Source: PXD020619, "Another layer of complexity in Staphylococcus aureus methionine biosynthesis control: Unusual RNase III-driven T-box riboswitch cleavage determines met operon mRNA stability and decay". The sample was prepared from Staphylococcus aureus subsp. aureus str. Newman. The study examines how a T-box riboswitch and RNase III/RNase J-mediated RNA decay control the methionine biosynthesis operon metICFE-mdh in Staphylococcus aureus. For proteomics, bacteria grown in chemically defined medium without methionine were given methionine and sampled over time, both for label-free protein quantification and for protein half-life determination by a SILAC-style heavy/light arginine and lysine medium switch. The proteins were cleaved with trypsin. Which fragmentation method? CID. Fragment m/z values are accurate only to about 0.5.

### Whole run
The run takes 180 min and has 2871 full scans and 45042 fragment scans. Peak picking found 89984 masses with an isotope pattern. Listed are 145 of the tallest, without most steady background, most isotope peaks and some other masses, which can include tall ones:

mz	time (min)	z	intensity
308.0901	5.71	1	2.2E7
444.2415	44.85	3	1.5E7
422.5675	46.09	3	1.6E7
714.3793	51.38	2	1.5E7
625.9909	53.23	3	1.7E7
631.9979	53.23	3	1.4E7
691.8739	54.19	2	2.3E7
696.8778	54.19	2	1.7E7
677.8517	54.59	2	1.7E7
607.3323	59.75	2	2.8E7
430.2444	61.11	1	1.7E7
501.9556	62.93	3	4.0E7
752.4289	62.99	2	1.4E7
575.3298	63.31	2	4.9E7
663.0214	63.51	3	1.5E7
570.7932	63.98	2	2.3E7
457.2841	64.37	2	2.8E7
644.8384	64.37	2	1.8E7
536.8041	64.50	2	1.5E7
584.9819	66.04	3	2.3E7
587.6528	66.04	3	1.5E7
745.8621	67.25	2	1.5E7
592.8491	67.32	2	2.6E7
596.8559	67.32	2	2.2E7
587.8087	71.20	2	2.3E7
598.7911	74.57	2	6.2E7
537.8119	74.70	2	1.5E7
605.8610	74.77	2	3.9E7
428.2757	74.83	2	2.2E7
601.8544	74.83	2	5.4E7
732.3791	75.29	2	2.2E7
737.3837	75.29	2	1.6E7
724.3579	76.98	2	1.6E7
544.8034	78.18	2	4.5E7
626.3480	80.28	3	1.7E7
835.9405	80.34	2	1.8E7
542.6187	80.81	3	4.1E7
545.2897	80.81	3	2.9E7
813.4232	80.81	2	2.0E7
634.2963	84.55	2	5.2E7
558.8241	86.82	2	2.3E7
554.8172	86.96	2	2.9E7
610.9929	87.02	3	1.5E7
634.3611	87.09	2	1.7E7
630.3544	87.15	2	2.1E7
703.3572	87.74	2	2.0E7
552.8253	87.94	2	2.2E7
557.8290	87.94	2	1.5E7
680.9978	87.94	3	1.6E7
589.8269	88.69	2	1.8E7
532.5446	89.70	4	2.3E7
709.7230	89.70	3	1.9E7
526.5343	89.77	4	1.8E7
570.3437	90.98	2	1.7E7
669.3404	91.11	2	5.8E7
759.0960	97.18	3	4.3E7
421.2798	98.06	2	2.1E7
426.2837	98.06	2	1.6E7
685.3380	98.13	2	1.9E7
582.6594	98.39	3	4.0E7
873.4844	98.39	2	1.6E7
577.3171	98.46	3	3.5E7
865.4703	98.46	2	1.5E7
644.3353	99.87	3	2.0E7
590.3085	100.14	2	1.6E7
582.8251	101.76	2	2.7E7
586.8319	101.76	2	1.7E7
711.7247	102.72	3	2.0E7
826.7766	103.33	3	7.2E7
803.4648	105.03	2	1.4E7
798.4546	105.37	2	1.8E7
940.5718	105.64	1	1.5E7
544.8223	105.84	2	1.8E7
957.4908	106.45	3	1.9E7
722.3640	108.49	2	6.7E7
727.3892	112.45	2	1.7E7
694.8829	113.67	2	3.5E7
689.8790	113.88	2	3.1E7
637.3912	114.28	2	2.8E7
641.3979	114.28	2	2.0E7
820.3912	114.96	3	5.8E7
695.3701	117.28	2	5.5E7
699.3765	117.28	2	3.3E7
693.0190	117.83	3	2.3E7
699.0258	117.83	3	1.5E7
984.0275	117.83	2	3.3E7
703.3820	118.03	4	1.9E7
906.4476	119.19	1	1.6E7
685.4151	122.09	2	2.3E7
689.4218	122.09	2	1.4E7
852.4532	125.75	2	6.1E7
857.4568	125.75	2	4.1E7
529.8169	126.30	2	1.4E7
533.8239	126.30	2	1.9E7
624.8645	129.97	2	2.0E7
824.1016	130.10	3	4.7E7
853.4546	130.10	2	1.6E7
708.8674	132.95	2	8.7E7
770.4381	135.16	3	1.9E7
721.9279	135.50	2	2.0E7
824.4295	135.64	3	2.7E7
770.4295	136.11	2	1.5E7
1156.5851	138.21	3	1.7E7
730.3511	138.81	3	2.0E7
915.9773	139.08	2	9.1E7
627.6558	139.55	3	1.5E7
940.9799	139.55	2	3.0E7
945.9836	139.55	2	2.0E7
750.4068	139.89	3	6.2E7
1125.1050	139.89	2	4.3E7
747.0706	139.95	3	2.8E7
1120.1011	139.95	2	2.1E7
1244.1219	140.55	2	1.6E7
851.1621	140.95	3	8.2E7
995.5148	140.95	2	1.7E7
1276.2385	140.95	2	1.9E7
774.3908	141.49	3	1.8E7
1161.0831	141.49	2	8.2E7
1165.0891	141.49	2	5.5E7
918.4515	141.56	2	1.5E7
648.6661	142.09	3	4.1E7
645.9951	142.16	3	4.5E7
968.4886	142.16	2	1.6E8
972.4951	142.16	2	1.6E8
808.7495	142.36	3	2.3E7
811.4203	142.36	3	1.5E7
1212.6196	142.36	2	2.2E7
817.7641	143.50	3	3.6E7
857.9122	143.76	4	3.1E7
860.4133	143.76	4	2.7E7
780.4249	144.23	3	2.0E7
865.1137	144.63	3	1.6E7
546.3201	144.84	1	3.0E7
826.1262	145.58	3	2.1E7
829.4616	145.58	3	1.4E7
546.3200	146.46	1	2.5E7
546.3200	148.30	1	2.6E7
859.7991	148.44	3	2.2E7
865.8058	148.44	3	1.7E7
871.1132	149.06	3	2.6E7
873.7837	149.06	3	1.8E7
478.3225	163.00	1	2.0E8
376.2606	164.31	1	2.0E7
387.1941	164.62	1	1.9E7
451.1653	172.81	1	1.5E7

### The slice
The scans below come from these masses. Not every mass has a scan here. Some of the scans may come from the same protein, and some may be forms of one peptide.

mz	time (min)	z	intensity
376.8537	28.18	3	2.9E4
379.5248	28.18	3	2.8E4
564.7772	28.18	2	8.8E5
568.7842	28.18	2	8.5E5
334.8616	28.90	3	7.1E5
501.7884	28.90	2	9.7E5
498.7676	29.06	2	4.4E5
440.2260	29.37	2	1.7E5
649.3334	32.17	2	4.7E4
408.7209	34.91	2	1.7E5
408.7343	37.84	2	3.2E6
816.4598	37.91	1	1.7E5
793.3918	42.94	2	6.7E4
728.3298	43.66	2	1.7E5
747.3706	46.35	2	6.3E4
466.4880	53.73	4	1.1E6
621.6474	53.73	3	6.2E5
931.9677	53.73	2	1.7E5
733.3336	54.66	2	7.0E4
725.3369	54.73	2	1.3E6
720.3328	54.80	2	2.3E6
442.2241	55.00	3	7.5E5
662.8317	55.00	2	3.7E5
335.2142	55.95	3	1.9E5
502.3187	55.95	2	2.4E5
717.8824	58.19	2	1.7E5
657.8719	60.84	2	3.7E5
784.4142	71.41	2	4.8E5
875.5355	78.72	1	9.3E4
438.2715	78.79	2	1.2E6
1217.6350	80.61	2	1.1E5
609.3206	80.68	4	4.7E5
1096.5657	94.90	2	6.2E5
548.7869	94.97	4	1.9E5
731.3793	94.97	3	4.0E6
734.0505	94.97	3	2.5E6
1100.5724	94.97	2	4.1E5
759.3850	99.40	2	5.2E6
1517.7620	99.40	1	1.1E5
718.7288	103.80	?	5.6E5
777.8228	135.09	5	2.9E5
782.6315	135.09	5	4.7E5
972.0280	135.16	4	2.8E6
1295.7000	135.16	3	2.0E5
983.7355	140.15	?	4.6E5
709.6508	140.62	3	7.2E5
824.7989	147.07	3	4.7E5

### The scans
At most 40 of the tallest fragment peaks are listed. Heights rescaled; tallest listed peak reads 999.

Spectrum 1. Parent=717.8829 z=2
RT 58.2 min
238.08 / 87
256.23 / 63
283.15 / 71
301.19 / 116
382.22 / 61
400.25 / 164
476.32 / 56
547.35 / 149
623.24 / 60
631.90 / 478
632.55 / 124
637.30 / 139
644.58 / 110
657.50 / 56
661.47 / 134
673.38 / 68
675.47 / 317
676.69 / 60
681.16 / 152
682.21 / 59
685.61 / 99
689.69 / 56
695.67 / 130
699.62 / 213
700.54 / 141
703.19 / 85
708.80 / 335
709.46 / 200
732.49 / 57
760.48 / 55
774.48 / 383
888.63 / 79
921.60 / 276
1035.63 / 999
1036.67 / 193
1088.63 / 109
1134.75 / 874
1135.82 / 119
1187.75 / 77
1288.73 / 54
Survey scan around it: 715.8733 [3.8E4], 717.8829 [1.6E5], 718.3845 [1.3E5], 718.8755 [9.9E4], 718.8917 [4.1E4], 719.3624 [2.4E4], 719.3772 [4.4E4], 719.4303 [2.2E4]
Fragment annotation: y4 476.32, y5 +A 547.35, y6 +Q 675.47, y7 +V 774.48, y8 +F 921.60, y9 +N 1035.63, y10 +V 1134.75, y11²⁺ +K 631.90, b2 +(cam)-DK 301.19, b3 +V 400.25, b5 +NF 661.47, b6 +V 760.48, b7 +Q 888.63, b9 +AE 1088.63, b10 +V 1187.75, b11 +T 1288.73, y6-H2O 657.50, b2-H2O 283.15, b3-H2O 382.22, a6 732.49, p-H2O²⁺ 708.80, y9+i 1036.67, y10+i 1135.82
Candidate peptides:
#1 (cam)-DKVNFVQAEVTK (prob. 90%)
From: Type II NADH:quinone oxidoreductase (SAV0941, Q99VE0)

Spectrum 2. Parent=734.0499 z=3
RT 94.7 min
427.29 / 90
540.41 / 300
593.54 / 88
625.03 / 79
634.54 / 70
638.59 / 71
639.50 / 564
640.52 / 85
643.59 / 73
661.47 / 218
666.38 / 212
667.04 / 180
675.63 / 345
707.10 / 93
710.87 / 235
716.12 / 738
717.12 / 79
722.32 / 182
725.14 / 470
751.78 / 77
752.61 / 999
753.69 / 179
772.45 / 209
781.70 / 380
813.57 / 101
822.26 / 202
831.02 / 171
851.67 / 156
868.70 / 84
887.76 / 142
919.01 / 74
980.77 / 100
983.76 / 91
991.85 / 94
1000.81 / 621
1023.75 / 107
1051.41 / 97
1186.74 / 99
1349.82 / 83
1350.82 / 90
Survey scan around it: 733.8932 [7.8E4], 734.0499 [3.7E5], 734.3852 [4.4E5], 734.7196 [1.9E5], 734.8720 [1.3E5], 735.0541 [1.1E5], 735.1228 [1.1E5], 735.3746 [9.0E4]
Fragment annotation: y4 427.29, y5 +I 540.41, y6 +V 639.50, y7 +I 752.61, y8 +V 851.67, y11 +GDY 1186.74, y14²⁺ +VDT 751.78, y16²⁺ +PH 868.70, y17²⁺ +T 919.01, y18²⁺ +Y 1000.81, y19²⁺ +T 1051.41, b12 1349.82, b12²⁺ 675.63, b13²⁺ +V 725.14, b14²⁺ +I 781.70, b15²⁺ +V 831.02, b16²⁺ +I 887.76, b19²⁺ +NAS 1023.75, y18-H2O²⁺ 991.85, b12-H2O²⁺ 666.38, b13-H2O²⁺ 716.12, b14-H2O²⁺ 772.45, b15-H2O²⁺ 822.26, y6+i 640.52, y7+i 753.69
Candidate peptides:
#1 VTYTPHVDTGDYVIVINASK(+8) (prob. 99%)
From: Large ribosomal subunit protein uL13 (rplM, A6QJ60)

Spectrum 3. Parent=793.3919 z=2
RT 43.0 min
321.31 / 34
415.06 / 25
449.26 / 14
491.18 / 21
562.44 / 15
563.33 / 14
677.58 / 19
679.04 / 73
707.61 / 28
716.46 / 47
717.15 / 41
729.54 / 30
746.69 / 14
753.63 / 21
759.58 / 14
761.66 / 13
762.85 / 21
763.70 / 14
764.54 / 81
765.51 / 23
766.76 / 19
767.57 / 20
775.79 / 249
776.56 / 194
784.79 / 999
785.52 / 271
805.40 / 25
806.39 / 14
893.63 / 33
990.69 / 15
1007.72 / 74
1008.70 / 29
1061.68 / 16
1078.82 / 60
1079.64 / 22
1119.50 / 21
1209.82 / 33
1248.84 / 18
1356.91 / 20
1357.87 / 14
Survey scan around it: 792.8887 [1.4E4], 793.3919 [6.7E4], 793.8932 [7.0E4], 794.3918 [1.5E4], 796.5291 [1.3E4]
Fragment annotation: y2 +R(+10)K(+8) 321.31, y5 +NIE 677.58, y6 +S 764.54, y7 +E 893.63, y8 +N 1007.72, y9 +A 1078.82, y10 +M 1209.82, y11²⁺ +F 679.04, y12²⁺ +T 729.54, b12²⁺ 716.46, b4-NH3 491.18, b7-NH3 805.40, b10-NH3 1119.50, p-H2O²⁺ 784.79, y6+i 765.51, b7-NH3+i 806.39, y8+i 1008.70, y9+i 1079.64
Candidate peptides:
#1 QTFMANESNIER(+10)K(+8) (prob. 99%)
From: Large ribosomal subunit protein uL13 (rplM, A6QJ60)

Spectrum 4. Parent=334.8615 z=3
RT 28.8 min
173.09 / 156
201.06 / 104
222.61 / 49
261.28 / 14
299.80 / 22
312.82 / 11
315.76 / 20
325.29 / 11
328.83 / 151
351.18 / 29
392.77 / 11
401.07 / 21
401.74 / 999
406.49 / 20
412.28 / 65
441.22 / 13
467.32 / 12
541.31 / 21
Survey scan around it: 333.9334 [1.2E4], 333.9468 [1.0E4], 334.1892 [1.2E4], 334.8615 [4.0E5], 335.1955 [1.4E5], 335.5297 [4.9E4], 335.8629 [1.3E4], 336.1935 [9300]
Fragment annotation: y3²⁺ +LRR 222.61, y6²⁺ +AGE 351.18, y7²⁺ +T 401.74, b2 +SI 201.06, b5-H2O 412.28, b6-H2O 541.31, a2 173.09, p-H2O³⁺ 328.83
Candidate peptides:
#1 SITAGELRR (prob. 95%)
From: Large ribosomal subunit protein uL13 (rplM, A6QJ60)

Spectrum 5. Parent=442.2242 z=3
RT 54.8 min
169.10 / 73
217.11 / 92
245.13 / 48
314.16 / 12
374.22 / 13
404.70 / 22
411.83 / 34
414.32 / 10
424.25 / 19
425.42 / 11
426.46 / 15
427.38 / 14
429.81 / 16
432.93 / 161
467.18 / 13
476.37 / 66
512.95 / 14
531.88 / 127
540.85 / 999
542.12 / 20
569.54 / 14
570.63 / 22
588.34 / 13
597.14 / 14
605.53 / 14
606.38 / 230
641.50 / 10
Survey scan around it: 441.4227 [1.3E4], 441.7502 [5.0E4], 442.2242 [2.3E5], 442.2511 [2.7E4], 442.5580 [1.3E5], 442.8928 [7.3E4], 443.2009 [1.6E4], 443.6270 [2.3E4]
Fragment annotation: y7²⁺ 411.83, y8²⁺ +E 476.37, y9²⁺ +E 540.85, y10²⁺ +M 606.38, y10³⁺ 404.70, b2 +LM 245.13, y9-H2O²⁺ 531.88, a2 217.11
Candidate peptides:
#1 LMEESFEGVKR (prob. 99%)
From: Type II NADH:quinone oxidoreductase (SAV0941, Q99VE0)

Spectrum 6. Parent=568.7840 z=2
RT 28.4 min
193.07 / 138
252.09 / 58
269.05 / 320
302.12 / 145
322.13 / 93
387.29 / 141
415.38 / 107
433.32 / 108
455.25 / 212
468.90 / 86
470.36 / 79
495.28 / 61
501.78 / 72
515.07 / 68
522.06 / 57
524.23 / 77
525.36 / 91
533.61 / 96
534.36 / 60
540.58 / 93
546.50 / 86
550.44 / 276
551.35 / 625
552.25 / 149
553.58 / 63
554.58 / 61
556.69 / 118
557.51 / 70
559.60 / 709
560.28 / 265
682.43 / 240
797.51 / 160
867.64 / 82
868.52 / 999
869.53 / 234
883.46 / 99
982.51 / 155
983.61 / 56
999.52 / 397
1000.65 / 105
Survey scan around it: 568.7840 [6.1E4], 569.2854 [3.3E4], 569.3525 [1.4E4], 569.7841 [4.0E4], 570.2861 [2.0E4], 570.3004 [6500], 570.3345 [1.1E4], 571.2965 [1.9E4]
Fragment annotation: y6 682.43, y7 +D 797.51, y8 +A 868.52, y9 +M 999.52, b2 +HM 269.05, b8 883.46, b9 +V 982.51, y5-H2O 550.44, b2-NH3 252.09, b3-H2O 322.13, b4 or y4 455.25, b5-H2O or y5-NH3 551.35, p-H2O²⁺ 559.60, y8+i 869.53, b9+i 983.61, y9+i 1000.65
Candidate peptides:
#1 HMADNISNVK(+8) (prob. 99%)
From: 3-hexulose-6-phosphate synthase (SAV0570, Q99W39)

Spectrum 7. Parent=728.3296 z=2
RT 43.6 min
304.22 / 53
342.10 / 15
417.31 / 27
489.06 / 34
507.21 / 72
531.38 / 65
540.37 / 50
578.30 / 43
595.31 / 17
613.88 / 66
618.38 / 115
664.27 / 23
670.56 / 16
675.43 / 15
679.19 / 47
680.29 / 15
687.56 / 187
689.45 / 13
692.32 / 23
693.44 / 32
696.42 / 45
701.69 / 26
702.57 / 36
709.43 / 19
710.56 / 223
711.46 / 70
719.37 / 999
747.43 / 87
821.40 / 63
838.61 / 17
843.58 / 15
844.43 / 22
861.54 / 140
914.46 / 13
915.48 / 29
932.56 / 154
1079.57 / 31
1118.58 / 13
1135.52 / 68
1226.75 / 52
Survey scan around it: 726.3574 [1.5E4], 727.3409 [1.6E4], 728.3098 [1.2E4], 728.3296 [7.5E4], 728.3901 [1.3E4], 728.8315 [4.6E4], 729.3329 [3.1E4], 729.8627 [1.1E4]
Fragment annotation: y2 +ER 304.22, y3 +I 417.31, y4 +N 531.38, y5 +S 618.38, y6 +E 747.43, y7 +N 861.54, y8 +A 932.56, y9 +M(ox) 1079.57, y9²⁺ 540.37, y10 +F 1226.75, y10²⁺ 613.88, b5 595.31, b6 +N 709.43, y7-NH3 844.43, y8-NH3 915.48, b4-NH3 507.21, b5-NH3 578.30, b6-NH3 692.32, b7-NH3 821.40, b10-NH3 1135.52, p-H2O²⁺ 719.37
Candidate peptides:
#1 QTFM(ox)ANESNIER (prob. 99%)
From: Large ribosomal subunit protein uL13 (rplM, A6QJ60)

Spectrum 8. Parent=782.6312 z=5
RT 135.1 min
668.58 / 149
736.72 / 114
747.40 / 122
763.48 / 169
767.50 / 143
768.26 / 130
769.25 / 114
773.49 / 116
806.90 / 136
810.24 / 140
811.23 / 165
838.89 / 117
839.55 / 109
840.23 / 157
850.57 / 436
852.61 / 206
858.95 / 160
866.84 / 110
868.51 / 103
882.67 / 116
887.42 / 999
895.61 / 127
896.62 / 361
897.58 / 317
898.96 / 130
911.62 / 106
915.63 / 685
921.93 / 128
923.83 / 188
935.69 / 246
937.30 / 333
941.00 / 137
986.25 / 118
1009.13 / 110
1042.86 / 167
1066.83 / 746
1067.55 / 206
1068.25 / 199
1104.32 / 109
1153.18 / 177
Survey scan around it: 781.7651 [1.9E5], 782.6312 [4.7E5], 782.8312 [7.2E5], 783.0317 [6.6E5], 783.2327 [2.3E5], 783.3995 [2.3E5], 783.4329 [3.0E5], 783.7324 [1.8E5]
Fragment annotation: y14²⁺ 668.58, b19²⁺ 941.00, b23²⁺ 1153.18, y8 or y18²⁺ 852.61
Candidate peptides:
#1 VAVAGGIK(+8)PDTIK(+8)DIVAESPDLVIVGGGIANADDPVEAAK(+8) (prob. 60%)
#2 something unlisted (prob. 40%)
From: 3-hexulose-6-phosphate synthase (SAV0570, Q99W39), if the peptide is right

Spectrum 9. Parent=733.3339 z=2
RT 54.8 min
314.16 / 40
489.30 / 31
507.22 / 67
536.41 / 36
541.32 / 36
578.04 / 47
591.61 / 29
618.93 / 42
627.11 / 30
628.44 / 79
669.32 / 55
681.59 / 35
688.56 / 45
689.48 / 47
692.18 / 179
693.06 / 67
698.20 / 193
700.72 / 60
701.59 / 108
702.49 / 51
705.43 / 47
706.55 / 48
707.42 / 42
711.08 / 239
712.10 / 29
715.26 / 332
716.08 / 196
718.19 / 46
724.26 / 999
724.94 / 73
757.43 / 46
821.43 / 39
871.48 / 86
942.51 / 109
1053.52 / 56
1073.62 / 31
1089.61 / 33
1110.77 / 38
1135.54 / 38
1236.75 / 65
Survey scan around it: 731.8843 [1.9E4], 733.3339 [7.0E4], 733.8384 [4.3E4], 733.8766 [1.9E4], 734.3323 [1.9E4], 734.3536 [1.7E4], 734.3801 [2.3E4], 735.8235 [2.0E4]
Relative to scan 7, this peptide measures about 10.01 Da heavier. Shifted by that mass: that scan's y2 to 314.16, y4 to 541.32, y5 to 628.44, y6 to 757.43, y7 to 871.48.
Fragment annotation: y2 +ER(+10) 314.16, y4 +NI 541.32, y5 +S 628.44, y6 +E 757.43, y7 +N 871.48, y8 +A 942.51, y9 +M(ox) 1089.61, y10 +F 1236.75, y10²⁺ 618.93, y11²⁺ +T 669.32, b4-NH3 507.22, b6-NH3 692.18, b7-NH3 821.43, b10-NH3 1135.54, p-H2O²⁺ 724.26, b6-NH3+i 693.06
Candidate peptides:
#1 QTFM(ox)ANESNIER(+10) (prob. 99%)
From: Large ribosomal subunit protein uL13 (rplM, A6QJ60)

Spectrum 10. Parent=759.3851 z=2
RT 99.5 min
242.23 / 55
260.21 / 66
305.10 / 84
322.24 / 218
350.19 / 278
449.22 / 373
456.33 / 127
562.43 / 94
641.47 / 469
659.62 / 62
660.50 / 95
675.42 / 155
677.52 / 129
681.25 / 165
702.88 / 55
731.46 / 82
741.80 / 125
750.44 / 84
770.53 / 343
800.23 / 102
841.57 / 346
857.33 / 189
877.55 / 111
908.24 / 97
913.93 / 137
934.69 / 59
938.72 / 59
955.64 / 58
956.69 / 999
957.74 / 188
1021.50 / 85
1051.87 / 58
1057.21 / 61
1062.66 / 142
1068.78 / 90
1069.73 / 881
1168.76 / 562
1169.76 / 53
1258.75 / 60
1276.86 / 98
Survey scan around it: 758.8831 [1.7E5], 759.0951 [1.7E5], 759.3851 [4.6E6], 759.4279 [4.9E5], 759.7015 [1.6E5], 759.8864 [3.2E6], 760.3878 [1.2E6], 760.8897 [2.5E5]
Fragment annotation: y2 +GR(+10) 242.23, y4 +TL 456.33, y6 +GQ 641.47, y7 +E 770.53, y8 +A 841.57, y9 +D 956.69, y10 +I 1069.73, y11 +V 1168.76, b2 +WY 350.19, b3 +V 449.22, b4 +I 562.43, b5 +D 677.52, b7 +AE 877.55, b8 +G 934.69, b9 +Q 1062.66, b11 +TL 1276.86, y9-H2O 938.72, y10-H2O 1051.87, b5-H2O 659.62, b11-H2O 1258.75, a2 322.24, p-H2O²⁺ 750.44, y9+i 957.74, y11+i 1169.76
Candidate peptides:
#1 WYVIDAEGQTLGR(+10) (prob. 99%)
From: Large ribosomal subunit protein uL13 (rplM, A6QJ60)

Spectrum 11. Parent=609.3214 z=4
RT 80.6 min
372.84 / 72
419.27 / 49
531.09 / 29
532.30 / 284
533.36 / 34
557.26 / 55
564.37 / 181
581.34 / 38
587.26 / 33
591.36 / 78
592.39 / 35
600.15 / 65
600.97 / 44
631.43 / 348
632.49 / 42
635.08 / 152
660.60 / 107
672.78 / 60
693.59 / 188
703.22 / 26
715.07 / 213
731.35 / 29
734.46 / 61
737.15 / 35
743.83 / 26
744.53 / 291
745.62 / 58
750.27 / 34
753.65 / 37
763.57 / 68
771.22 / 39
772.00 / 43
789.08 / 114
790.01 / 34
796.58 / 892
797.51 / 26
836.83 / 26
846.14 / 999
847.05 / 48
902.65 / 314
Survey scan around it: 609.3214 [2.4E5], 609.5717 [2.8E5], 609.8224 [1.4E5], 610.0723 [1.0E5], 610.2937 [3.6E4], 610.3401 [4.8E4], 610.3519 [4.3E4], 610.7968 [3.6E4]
Fragment annotation: y4 419.27, y5 +I 532.30, y6 +V 631.43, y7 +I 744.53, b13²⁺ 715.07, b14²⁺ +Y 796.58, b15²⁺ +V 846.14, b15³⁺ 564.37, b16²⁺ +I 902.65, b17³⁺ +V 635.08, y5+i 533.36, y6+i 632.49, y7+i 745.62
Candidate peptides:
#1 NKVTYTPHVDTGDYVIVINASK (prob. 90%)
From: Large ribosomal subunit protein uL13 (rplM, A6QJ60)

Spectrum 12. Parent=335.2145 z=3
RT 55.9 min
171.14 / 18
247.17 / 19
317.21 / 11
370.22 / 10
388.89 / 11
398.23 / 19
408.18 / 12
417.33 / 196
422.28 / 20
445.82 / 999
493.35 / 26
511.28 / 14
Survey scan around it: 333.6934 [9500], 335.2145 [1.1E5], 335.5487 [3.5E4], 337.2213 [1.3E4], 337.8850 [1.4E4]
Fragment annotation: y3 +FKK 422.28, y8²⁺ 417.33, y9²⁺ +G 445.82, b2 +IG 171.14, b5 +GIG 398.23, b6 +L 511.28
Candidate peptides:
#1 IGGIGLAFKK (prob. 99%)
From: Type II NADH:quinone oxidoreductase (SAV0941, Q99VE0)

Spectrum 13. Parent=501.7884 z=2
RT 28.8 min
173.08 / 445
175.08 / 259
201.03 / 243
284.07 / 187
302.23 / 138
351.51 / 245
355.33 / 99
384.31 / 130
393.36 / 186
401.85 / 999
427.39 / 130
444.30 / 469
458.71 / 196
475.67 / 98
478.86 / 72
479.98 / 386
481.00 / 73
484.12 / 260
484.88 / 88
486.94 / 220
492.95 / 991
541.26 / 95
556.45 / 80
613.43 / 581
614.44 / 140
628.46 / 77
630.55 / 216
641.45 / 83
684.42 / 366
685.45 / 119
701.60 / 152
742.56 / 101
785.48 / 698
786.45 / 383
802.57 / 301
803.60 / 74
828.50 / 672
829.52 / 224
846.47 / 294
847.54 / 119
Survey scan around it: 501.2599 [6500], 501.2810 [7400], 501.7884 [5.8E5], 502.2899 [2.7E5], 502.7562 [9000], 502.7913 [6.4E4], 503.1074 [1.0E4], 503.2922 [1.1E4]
Same neutral mass as scan 4, in a different charge state and at about the same time. Recurring here: scan 4's b2, y6²⁺ and y7²⁺.
Fragment annotation: y1 +R 175.08, y3 +LR 444.30, y5 +GE 630.55, y6 +A 701.60, y6²⁺ 351.51, y7 +T 802.57, y7²⁺ 401.85, b2 +SI 201.03, b3 +T 302.23, b8 828.50, y3-NH3 427.39, y4-NH3 556.45, b3-H2O 284.07, b4-H2O 355.33, b6-H2O 541.26, a2 173.08, p-H2O²⁺ 492.95, y7+i 803.60, b8+i 829.52
Candidate peptides:
#1 SITAGELRR (prob. 99%)
From: Large ribosomal subunit protein uL13 (rplM, A6QJ60)

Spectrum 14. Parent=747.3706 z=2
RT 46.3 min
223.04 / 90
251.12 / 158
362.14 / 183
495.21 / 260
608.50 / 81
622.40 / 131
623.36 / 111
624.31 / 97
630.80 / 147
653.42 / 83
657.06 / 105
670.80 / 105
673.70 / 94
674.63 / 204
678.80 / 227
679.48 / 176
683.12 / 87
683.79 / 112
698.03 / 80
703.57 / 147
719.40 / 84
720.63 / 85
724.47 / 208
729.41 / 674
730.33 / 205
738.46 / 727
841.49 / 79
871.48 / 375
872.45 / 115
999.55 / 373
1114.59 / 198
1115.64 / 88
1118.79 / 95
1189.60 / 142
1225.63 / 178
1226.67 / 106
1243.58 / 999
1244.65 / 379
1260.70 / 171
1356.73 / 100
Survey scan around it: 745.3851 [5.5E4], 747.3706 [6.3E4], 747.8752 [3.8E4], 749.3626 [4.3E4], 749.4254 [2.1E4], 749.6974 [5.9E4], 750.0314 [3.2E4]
Fragment annotation: y6 653.42, y7 +A 724.47, y8 +F 871.48, y9 +K 999.55, y10 +D 1114.59, y11 +E 1243.58, y11²⁺ 622.40, y12 +I 1356.73, y12²⁺ 678.80, b2 +HI 251.12, b4 +ED 495.21, b5 +K 623.36, b7 +FA 841.49, b10 +NYA 1189.60, b11 +A 1260.70, b11²⁺ 630.80, y11-H2O 1225.63, b3-H2O 362.14, p-H2O²⁺ 738.46, y8+i 872.45, y10+i 1115.64, y11-H2O+i 1226.67, y11+i 1244.65
Candidate peptides:
#1 HIEDKFANYAASK (prob. 99%)
From: Type II NADH:quinone oxidoreductase (SAV0941, Q99VE0)

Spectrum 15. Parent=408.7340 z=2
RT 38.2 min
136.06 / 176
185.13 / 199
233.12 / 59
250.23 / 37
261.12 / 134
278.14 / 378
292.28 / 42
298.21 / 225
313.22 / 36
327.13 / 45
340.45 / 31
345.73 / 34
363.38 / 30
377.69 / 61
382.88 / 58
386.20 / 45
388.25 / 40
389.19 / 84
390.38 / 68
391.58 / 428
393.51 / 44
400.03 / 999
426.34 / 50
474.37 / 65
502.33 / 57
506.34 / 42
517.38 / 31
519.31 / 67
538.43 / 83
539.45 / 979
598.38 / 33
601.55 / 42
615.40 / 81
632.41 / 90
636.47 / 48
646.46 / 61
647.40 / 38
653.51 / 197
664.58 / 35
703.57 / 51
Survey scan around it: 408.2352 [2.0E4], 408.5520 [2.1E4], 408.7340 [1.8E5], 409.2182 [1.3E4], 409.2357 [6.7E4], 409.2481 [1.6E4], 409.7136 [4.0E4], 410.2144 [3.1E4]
Fragment annotation: y1 +R(+10) 185.13, y3 +AG 313.22, y4 +I 426.34, y6 +GY 646.46, y7 +G 703.57, b7 632.41, p-H2O²⁺ 400.03, immonium Y 136.06
Candidate peptides:
#1 IGGYIAGR(+10) (prob. 95%)
From: Uncharacterized protein (NWMN_1215, A0A0H3K8C2)

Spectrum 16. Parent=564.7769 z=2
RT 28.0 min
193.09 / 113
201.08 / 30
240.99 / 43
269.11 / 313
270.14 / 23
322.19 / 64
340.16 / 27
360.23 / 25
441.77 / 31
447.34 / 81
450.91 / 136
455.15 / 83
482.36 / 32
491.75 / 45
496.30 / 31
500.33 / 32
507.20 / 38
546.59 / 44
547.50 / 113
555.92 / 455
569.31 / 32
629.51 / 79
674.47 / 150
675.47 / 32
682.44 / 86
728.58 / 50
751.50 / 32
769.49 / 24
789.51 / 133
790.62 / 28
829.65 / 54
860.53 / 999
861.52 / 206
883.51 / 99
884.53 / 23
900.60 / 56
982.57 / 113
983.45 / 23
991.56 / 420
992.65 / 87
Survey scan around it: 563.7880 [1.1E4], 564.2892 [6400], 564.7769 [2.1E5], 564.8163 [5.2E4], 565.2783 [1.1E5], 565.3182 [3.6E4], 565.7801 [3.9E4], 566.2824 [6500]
Compared with scan 6, the neutral mass is about 8.01 Da lighter. Recurring here: scan 6's b2, b8 and b9. Shifted by that mass: that scan's y6 to 674.47, y7 to 789.51, y8 to 860.53, y9 to 991.56.
Fragment annotation: y3 +NVK 360.23, y4 +S 447.34, y6 +NI 674.47, y7 +D 789.51, y8 +A 860.53, y9 +M 991.56, y9²⁺ 496.30, b2 +HM 269.11, b3 +A 340.16, b4 +D 455.15, b5 +N 569.31, b6 +I 682.44, b7 +S 769.49, b8 +N 883.51, b9 +V 982.57, b3-H2O 322.19, b7-H2O 751.50, p-H2O²⁺ 555.92, y6+i 675.47, y7+i 790.62, y8+i 861.52, b8+i 884.53, b9+i 983.45, y9+i 992.65
Candidate peptides:
#1 HMADNISNVK (prob. 99%)
From: 3-hexulose-6-phosphate synthase (SAV0570, Q99W39)

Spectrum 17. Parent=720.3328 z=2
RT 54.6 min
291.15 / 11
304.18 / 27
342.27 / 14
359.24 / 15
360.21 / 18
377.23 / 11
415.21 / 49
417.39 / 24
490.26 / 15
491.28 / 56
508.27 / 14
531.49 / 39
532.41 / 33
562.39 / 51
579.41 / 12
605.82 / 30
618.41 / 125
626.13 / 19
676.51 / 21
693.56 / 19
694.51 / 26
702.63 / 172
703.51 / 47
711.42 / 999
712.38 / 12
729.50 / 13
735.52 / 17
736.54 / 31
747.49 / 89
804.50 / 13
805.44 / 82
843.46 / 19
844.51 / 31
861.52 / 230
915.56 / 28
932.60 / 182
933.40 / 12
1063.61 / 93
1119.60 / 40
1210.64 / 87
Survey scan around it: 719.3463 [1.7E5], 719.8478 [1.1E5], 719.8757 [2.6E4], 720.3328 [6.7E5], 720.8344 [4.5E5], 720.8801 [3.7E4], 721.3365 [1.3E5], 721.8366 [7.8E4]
Relative to scan 7, the neutral mass is about 15.99 Da lighter. The peaks in common include that scan's y2, y3, y4, y5, y6, y7 and y8. Shifted by that mass, divided by the ion's charge: that scan's b5 to 579.41, y9 to 1063.61, y10 to 1210.64, y10²⁺ to 605.82.
Fragment annotation: y2 +ER 304.18, y3 +I 417.39, y4 +N 531.49, y5 +S 618.41, y6 +E 747.49, y7 +N 861.52, y8 +A 932.60, y9 +M 1063.61, y10 +F 1210.64, y10²⁺ 605.82, b5 579.41, y6-H2O 729.50, y7-H2O 843.46, y7-NH3 844.51, y8-NH3 915.56, b3-H2O 359.24, b4-NH3 491.28, b5-NH3 562.39, b6-NH3 676.51, b7-NH3 805.44, b10-NH3 1119.60, p-H2O²⁺ 711.42
Candidate peptides:
#1 QTFMANESNIER (prob. 99%)
From: Large ribosomal subunit protein uL13 (rplM, A6QJ60)

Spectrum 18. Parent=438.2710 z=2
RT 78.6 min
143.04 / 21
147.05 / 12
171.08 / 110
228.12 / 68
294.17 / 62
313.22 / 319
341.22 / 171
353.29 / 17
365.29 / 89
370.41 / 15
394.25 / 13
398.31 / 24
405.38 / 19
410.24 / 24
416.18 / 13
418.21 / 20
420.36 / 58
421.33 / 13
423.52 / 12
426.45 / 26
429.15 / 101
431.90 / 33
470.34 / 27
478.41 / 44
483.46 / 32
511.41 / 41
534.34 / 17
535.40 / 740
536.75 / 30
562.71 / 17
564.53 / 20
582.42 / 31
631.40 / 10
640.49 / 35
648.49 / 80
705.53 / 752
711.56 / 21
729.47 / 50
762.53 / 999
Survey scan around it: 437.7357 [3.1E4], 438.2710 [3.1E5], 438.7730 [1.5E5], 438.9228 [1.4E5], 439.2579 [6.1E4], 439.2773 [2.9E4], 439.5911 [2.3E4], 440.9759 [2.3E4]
Compared with scan 12, the neutral mass is about 128.09 Da lighter. Recurring here: that scan's b2, b5 and b6. Shifted by that mass: scan 12's y3 to 294.17 (y2 here).
Fragment annotation: y2 +FK 294.17, y3 +A 365.29, y4 +L 478.41, y5 +G 535.40, y6 +I 648.49, y7 +G 705.53, y8 +G 762.53, b2 +IG 171.08, b3 +G 228.12, b4 +I 341.22, b5 +G 398.31, b6 +L 511.41, b7 +A 582.42, b8 +F 729.47, b7-H2O 564.53, b8-H2O 711.56, a6 483.46, p-H2O²⁺ 429.15
Candidate peptides:
#1 IGGIGLAFK (prob. 99%)
From: Type II NADH:quinone oxidoreductase (SAV0941, Q99VE0)

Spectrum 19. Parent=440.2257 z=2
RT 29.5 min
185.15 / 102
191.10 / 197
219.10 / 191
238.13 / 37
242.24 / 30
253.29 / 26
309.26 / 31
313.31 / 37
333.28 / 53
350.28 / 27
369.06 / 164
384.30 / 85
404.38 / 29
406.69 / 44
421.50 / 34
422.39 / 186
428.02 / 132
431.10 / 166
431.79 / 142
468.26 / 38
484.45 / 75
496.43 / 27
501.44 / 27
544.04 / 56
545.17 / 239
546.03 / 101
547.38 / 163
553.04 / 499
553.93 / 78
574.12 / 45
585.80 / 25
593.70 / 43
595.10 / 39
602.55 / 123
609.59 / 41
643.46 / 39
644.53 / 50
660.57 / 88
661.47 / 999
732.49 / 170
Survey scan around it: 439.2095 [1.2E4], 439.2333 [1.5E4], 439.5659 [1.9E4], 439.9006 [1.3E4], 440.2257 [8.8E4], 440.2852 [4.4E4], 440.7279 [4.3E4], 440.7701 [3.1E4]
Fragment annotation: y2 +SK(+8) 242.24, y3 +A 313.31, y4 +A 384.30, y5 +Y 547.38, y6 +N 661.47, y7 +A 732.49, b2 +FA 219.10, b3 +N 333.28, b4 +Y 496.43, y6-H2O 643.46, a2 191.10, a4 468.26
Candidate peptides:
#1 FANYAASK(+8) (prob. 99%)
From: Type II NADH:quinone oxidoreductase (SAV0941, Q99VE0)

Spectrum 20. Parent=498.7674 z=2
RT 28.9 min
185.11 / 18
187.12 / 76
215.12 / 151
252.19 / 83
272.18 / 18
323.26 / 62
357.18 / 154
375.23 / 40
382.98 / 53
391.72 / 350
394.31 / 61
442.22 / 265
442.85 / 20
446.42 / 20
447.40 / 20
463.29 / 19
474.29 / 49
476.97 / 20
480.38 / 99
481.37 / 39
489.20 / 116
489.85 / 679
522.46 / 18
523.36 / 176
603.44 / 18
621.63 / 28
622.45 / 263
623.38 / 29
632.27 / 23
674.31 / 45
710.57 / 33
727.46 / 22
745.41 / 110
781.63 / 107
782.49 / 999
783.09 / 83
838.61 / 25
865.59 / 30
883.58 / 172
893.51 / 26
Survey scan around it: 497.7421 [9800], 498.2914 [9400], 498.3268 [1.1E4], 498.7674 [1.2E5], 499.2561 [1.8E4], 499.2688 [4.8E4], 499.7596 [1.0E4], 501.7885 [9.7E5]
Fragment annotation: y2 +PK(+8) 252.19, y3 +A 323.26, y4 +A 394.31, y5 +E 523.36, y6 +V 622.45, y7 +C(cam) 782.49, y7²⁺ 391.72, y8 +T 883.58, y8²⁺ 442.22, b2 +IT 215.12, b3 +C(cam) 375.23, b4 +V 474.29, b6 +EA 674.31, b7 +A 745.41, y8-H2O 865.59, b3-H2O 357.18, b7-H2O 727.46, a2 187.12, p-H2O²⁺ 489.85, y6+i 623.38
Candidate peptides:
#1 ITC(cam)VEAAPK(+8) (prob. 80%)
#2 LTC(cam)VEAAPK(+8) (prob. 15%)
The sequence fits with Ile and with Leu.
From: Type II NADH:quinone oxidoreductase (SAV0941, Q99VE0)

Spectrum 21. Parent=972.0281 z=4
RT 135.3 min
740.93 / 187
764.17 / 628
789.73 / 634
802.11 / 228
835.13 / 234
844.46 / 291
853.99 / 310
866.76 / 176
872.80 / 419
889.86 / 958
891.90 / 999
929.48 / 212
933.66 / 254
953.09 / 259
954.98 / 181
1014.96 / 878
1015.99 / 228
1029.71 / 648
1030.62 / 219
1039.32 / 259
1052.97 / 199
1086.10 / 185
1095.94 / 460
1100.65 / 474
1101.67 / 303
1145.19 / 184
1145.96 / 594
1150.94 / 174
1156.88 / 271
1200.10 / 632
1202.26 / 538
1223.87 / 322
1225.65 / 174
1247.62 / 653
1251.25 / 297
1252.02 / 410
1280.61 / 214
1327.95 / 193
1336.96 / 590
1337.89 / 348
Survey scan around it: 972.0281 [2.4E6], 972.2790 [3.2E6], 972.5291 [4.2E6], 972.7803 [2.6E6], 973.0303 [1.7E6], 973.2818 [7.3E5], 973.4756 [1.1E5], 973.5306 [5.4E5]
Fragment annotation: y8 844.46, y10 +NA 1029.71, y11 +A 1100.65, b16²⁺ 789.73, b18²⁺ +AE 889.86, b21²⁺ +SPD 1039.32, b22²⁺ +L 1095.94, b23²⁺ +V 1145.19, b23³⁺ 764.17, b25²⁺ +IV 1251.25, b27³⁺ +GG 872.80, b28²⁺ +G 1336.96, b28³⁺ 891.90, b29³⁺ +I 929.48, b30³⁺ +A 953.09, b32³⁺ +NA 1014.96, b36³⁺ 1156.88, b28-H2O²⁺ or y14 1327.95, y10+i 1030.62, y11+i 1101.67
Candidate peptides:
#1 VAVAGGIKPDTIKDIVAESPDLVIVGGGIANADDPVEAAK (prob. 90%)
From: 3-hexulose-6-phosphate synthase (SAV0570, Q99W39)

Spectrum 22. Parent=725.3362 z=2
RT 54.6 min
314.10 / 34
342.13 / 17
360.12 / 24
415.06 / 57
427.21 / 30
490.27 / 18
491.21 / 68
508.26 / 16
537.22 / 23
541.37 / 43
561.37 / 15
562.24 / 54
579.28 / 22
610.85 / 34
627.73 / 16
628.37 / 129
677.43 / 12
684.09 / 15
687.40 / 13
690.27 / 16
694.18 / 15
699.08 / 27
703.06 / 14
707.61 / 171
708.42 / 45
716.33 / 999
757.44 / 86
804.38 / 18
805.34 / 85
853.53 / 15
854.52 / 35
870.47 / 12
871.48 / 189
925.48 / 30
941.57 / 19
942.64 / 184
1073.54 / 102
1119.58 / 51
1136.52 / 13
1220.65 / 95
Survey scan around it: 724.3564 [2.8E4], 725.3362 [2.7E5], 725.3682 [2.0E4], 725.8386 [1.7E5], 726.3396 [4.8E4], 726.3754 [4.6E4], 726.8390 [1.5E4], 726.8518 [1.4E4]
Against scan 17, this peptide measures about 10.01 Da heavier. Shared peaks include that scan's b5. Moved by the same mass: scan 17's y2 to 314.10, y3 to 427.21, y4 to 541.37, y5 to 628.37, y6 to 757.44.
Fragment annotation: y2 +ER(+10) 314.10, y3 +I 427.21, y4 +N 541.37, y5 +S 628.37, y6 +E 757.44, y7 +N 871.48, y8 +A 942.64, y9 +M 1073.54, y9²⁺ 537.22, y10 +F 1220.65, y10²⁺ 610.85, b4 508.26, b5 +A 579.28, b10 1136.52, y7-NH3 854.52, y8-NH3 925.48, b3-NH3 360.12, b4-H2O 490.27, b4-NH3 491.21, b5-NH3 562.24, b7-H2O 804.38, b7-NH3 805.34, b10-NH3 1119.58, p-H2O²⁺ 716.33
Candidate peptides:
#1 QTFMANESNIER(+10) (prob. 99%)
From: Large ribosomal subunit protein uL13 (rplM, A6QJ60)

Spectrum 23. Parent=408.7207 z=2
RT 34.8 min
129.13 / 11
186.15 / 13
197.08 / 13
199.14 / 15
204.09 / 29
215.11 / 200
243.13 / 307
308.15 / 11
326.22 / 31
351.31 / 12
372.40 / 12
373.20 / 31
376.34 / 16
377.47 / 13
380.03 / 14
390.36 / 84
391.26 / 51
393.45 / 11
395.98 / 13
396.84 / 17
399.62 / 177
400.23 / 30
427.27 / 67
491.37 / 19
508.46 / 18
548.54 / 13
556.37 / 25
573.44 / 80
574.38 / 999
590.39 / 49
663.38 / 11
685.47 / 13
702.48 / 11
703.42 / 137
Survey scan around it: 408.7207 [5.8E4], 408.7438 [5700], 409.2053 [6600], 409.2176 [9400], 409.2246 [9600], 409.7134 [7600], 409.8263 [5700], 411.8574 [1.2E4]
Fragment annotation: y3 +GNK(+8) 326.22, y4 +T 427.27, y5 +F 574.38, y6 +E 703.42, b2 +IE 243.13, b3 +F 390.36, y5-H2O 556.37, b3-NH3 373.20, a2 215.11, p-H2O²⁺ 399.62
Candidate peptides:
#1 IEFTGNK(+8) (prob. 99%)
From: Large ribosomal subunit protein uL13 (rplM, A6QJ60)

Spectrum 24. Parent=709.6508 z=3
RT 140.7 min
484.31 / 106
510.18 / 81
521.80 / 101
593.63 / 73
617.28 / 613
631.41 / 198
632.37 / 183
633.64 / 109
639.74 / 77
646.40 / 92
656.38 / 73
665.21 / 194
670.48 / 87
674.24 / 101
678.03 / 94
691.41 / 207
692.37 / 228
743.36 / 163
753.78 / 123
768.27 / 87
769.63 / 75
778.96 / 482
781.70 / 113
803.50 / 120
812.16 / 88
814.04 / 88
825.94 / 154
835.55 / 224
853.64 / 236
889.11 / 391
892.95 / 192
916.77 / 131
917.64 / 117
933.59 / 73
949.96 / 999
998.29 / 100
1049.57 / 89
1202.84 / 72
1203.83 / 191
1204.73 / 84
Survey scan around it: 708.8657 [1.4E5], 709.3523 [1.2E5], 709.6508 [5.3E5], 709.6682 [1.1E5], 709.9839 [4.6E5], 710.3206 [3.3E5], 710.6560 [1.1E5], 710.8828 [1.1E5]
Fragment annotation: y5 665.21, y6 +F 812.16, y8 +DA 998.29, y11²⁺ +DLK 678.03, y12²⁺ +M 743.36, y13²⁺ +A 778.96, y14²⁺ +I 835.55, y15²⁺ +D 892.95, y16²⁺ +N 949.96
Candidate peptides:
#1 DINDIAMDLKDAFDENC(cam)K (prob. 99%)
From: Bacilliredoxin SAV1428 (SAV1428, Q99U60)

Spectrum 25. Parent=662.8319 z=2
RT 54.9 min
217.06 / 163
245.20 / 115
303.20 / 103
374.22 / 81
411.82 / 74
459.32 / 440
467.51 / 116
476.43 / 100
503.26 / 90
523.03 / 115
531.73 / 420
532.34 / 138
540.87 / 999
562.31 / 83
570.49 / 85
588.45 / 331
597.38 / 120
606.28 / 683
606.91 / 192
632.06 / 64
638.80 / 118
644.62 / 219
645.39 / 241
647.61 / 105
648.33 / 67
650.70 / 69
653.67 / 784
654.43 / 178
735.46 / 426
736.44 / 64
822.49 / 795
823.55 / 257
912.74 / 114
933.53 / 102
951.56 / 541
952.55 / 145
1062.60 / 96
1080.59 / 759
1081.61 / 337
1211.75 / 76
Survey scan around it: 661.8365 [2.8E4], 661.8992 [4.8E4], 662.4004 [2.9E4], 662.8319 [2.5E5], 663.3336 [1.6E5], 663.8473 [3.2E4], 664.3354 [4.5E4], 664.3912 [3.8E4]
Same neutral mass as scan 5, at another charge and at about the same time. The peaks in common include that scan's b2, y7²⁺, y8²⁺, y9²⁺ and y10²⁺.
Fragment annotation: y2 +KR 303.20, y4 +GV 459.32, y5 +E 588.45, y6 +F 735.46, y7 +S 822.49, y7²⁺ 411.82, y8 +E 951.56, y8²⁺ 476.43, y9 +E 1080.59, y9²⁺ 540.87, y10 +M 1211.75, y10²⁺ 606.28, b2 +LM 245.20, b3 +E 374.22, b4 +E 503.26, y5-H2O 570.49, y8-H2O 933.53, y8-H2O²⁺ 467.51, y9-H2O 1062.60, y10-H2O²⁺ 597.38, a2 217.06, a5 562.31, p-H2O²⁺ 653.67, y6+i 736.44, y7+i 823.55, y8+i 952.55, y9+i 1081.61
Candidate peptides:
#1 LMEESFEGVKR (prob. 99%)
From: Type II NADH:quinone oxidoreductase (SAV0941, Q99VE0)

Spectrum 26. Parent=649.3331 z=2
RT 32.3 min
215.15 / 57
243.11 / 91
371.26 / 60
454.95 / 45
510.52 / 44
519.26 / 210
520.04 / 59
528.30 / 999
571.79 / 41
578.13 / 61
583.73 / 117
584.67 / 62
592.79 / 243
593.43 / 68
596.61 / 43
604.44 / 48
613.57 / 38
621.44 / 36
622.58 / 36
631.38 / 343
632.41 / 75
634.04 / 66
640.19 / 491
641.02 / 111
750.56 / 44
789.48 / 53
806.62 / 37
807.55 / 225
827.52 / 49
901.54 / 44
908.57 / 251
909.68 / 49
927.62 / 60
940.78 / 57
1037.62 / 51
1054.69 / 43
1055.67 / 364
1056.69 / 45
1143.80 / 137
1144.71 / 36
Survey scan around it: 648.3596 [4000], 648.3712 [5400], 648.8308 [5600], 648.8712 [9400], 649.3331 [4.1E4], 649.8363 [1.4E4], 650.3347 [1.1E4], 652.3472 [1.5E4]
Against scan 23, the neutral mass is about 481.22 Da heavier. Shared peaks include that scan's b2. Moved by the same mass: scan 23's y3 to 807.55 (y7 here), y4 to 908.57 (y8 here), y5 to 1055.67 (y9 here).
Fragment annotation: y3 +TDK(+8) 371.26, y6 +NK(+8)E 750.56, y7 +G 807.55, y8 +T 908.57, y8²⁺ 454.95, y9 +F 1055.67, y9²⁺ 528.30, y10²⁺ +E 592.79, b2 +IE 243.11, b8 927.62, b10 +TD 1143.80, y7-H2O 789.48, y9-H2O 1037.62, y9-H2O²⁺ 519.26, a2 215.15, p-H2O²⁺ 640.19, y9+i 1056.69, b10+i 1144.71
Candidate peptides:
#1 IEFTGNK(+8)ETDK(+8) (prob. 99%)
From: Large ribosomal subunit protein uL13 (rplM, A6QJ60)

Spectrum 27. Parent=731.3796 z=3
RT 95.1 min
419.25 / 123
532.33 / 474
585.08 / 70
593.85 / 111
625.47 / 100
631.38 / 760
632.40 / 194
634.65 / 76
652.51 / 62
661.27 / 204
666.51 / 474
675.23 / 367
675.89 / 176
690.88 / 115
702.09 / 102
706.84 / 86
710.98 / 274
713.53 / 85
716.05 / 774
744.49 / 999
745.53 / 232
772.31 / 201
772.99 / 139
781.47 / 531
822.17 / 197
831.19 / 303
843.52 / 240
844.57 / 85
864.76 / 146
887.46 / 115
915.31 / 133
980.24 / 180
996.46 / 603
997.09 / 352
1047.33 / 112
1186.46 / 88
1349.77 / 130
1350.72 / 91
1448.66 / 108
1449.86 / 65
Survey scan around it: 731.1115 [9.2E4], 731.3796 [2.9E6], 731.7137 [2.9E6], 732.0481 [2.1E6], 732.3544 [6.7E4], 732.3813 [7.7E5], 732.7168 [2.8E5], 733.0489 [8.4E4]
Compared with scan 2, the neutral mass is about 8.01 Da lighter. Recurring here: that scan's b12, b12²⁺, b14²⁺, b15²⁺ and b16²⁺. Shifted by that mass: that scan's y4 to 419.25, y5 to 532.33, y6 to 631.38, y7 to 744.49, y8 to 843.52.
Fragment annotation: y4 419.25, y5 +I 532.33, y6 +V 631.38, y7 +I 744.49, y8 +V 843.52, y16²⁺ 864.76, y17²⁺ +T 915.31, y19²⁺ +TY 1047.33, b11 1186.46, b11²⁺ 593.85, b12 +Y 1349.77, b12²⁺ 675.23, b13 +V 1448.66, b14²⁺ +I 781.47, b15²⁺ +V 831.19, b16²⁺ +I 887.46, b18²⁺ +NA 980.24, b11-H2O²⁺ 585.08, b12-H2O²⁺ 666.51, b13-H2O²⁺ 716.05, b14-H2O²⁺ 772.31, b15-H2O²⁺ 822.17, y18²⁺ or b9-H2O 996.46, y6+i 632.40, y7+i 745.53, y8+i 844.57, b12+i 1350.72, b13+i 1449.86
Candidate peptides:
#1 VTYTPHVDTGDYVIVINASK (prob. 99%)
From: Large ribosomal subunit protein uL13 (rplM, A6QJ60)

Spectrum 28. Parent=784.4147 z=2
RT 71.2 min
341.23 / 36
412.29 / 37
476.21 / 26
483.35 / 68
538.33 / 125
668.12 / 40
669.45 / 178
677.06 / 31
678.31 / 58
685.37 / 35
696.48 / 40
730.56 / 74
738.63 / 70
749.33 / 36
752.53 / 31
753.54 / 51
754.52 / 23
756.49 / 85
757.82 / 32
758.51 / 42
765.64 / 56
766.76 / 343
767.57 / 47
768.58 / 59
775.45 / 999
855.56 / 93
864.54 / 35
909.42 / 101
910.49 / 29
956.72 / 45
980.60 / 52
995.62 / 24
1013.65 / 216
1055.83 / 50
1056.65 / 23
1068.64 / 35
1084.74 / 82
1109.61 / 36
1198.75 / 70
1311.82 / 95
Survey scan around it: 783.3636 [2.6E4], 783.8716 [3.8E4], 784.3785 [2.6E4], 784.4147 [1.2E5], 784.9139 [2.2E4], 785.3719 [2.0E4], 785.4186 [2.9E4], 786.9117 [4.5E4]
Fragment annotation: y3 +GVR(+10) 341.23, y4 +A 412.29, y5 +A 483.35, y6 +W 669.45, y7 +V 768.58, y8 +S 855.56, y9 +T 956.72, y10 +G 1013.65, y11 +A 1084.74, y12 +N 1198.75, y13 +L 1311.82, y10-H2O 995.62, b5-NH3 538.33, b7-NH3 696.48, b10-NH3 1068.64, a7 685.37, p-H2O²⁺ 775.45
Candidate peptides:
#1 QQLNAGTSVWAAGVR(+10) (prob. 99%)
From: Type II NADH:quinone oxidoreductase (SAV0941, Q99VE0)

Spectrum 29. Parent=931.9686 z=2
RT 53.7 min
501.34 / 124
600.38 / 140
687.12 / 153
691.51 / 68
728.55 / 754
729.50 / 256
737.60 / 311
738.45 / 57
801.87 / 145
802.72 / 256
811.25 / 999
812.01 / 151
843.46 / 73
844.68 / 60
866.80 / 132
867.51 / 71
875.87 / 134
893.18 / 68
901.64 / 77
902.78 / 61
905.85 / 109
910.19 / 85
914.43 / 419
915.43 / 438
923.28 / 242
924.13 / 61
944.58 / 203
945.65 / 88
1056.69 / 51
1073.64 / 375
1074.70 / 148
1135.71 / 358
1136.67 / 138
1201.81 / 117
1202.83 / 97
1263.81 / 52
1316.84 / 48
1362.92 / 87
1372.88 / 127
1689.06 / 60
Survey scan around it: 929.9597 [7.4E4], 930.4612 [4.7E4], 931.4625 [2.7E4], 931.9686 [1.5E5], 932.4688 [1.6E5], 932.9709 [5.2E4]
Compared with scan 26, this peptide measures about 565.27 Da heavier. Shifted by that mass, divided by the ion's charge: that scan's y7 to 1372.88 (y11 here), y8²⁺ to 737.60 (y12²⁺ here), y9²⁺ to 811.25 (y13²⁺ here), y10²⁺ to 875.87 (y14²⁺ here).
Fragment annotation: y3 +YYR 501.34, y4 +V 600.38, y5 +K 728.55, y6 +D 843.46, y7 +T 944.58, y8 +E 1073.64, y9 +K 1201.81, y11 +GN 1372.88, y11²⁺ 687.12, y12²⁺ +T 737.60, y13²⁺ +F 811.25, y14²⁺ +E 875.87, b10 1135.71, b11 +K 1263.81, b12 +V 1362.92, b14 +YY 1689.06, y8-NH3 1056.69, y14-H2O²⁺ 866.80, b8-H2O 901.64, p-H2O²⁺ 923.28, y5+i 729.50, y7+i 945.65, y8+i 1074.70, b10+i 1136.67, y9+i 1202.83
Candidate peptides:
#1 IEFTGNKETDKVYYR (prob. 99%)
From: Large ribosomal subunit protein uL13 (rplM, A6QJ60)

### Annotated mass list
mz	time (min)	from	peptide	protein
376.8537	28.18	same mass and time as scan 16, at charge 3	HMADNISNVK	SAV0570
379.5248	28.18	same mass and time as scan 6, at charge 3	HMADNISNVK(+8)	SAV0570
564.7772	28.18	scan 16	HMADNISNVK	SAV0570
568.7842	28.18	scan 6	HMADNISNVK(+8)	SAV0570
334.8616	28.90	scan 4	SITAGELRR	rplM
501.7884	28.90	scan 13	SITAGELRR	rplM
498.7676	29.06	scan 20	ITC(cam)VEAAPK(+8) (I or L uncertain)	SAV0941
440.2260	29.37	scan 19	FANYAASK(+8)	SAV0941
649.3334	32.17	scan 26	IEFTGNK(+8)ETDK(+8)	rplM
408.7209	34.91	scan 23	IEFTGNK(+8)	rplM
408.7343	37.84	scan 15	IGGYIAGR(+10)	Uncharacterized protein (A0A0H3K8C2)
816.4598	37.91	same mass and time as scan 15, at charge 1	IGGYIAGR(+10)	Uncharacterized protein (A0A0H3K8C2)
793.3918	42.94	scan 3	QTFMANESNIER(+10)K(+8)	rplM
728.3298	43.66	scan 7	QTFM(ox)ANESNIER	rplM
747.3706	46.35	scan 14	HIEDKFANYAASK	SAV0941
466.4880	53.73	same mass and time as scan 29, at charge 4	IEFTGNKETDKVYYR	rplM
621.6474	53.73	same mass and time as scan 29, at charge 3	IEFTGNKETDKVYYR	rplM
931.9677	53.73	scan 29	IEFTGNKETDKVYYR	rplM
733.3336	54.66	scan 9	QTFM(ox)ANESNIER(+10)	rplM
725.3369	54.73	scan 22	QTFMANESNIER(+10)	rplM
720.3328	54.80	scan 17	QTFMANESNIER	rplM
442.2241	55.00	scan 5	LMEESFEGVKR	SAV0941
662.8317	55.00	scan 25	LMEESFEGVKR	SAV0941
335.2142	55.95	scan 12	IGGIGLAFKK	SAV0941
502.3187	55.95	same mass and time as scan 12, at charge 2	IGGIGLAFKK	SAV0941
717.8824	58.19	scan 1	(cam)-DKVNFVQAEVTK	SAV0941
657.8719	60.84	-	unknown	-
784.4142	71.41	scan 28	QQLNAGTSVWAAGVR(+10)	SAV0941
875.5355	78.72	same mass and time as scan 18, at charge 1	IGGIGLAFK	SAV0941
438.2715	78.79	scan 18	IGGIGLAFK	SAV0941
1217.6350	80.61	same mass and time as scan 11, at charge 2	NKVTYTPHVDTGDYVIVINASK	rplM
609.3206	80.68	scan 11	NKVTYTPHVDTGDYVIVINASK	rplM
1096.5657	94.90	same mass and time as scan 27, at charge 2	VTYTPHVDTGDYVIVINASK	rplM
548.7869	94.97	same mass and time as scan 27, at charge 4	VTYTPHVDTGDYVIVINASK	rplM
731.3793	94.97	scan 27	VTYTPHVDTGDYVIVINASK	rplM
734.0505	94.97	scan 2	VTYTPHVDTGDYVIVINASK(+8)	rplM
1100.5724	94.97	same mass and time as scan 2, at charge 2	VTYTPHVDTGDYVIVINASK(+8)	rplM
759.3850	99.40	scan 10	WYVIDAEGQTLGR(+10)	rplM
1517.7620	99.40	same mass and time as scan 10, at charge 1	WYVIDAEGQTLGR(+10)	rplM
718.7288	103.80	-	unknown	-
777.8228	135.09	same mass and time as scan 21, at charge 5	VAVAGGIKPDTIKDIVAESPDLVIVGGGIANADDPVEAAK	SAV0570
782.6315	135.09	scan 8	VAVAGGIK(+8)PDTIK(+8)DIVAESPDLVIVGGGIANADDPVEAAK(+8) (uncertain)	SAV0570, if the peptide is right
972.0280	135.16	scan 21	VAVAGGIKPDTIKDIVAESPDLVIVGGGIANADDPVEAAK	SAV0570
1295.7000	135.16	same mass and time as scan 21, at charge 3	VAVAGGIKPDTIKDIVAESPDLVIVGGGIANADDPVEAAK	SAV0570
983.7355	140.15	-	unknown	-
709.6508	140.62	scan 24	DINDIAMDLKDAFDENC(cam)K	SAV1428
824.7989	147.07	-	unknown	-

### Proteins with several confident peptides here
- Scans 1, 5, 12, 14, 18, 19, 20, 25 and 28: 8 peptides of Type II NADH:quinone oxidoreductase (SAV0941, Q99VE0). These scans cover residues 74-85, 140-152, 197-205, 252-266, 270-280 and 390-399 of its 402 residues.
- Scans 2, 3, 4, 7, 9, 10, 11, 13, 17, 22, 23, 26, 27 and 29: 9 peptides of Large ribosomal subunit protein uL13 (rplM, A6QJ60). These scans cover residues 3-28, 41-77 and 87-95 of its 145 residues.
- Scans 6, 16 and 21: 2 peptides of 3-hexulose-6-phosphate synthase (SAV0570, Q99W39). These scans cover residues 46-55 and 162-201 of its 210 residues. Scan 8 may belong here too.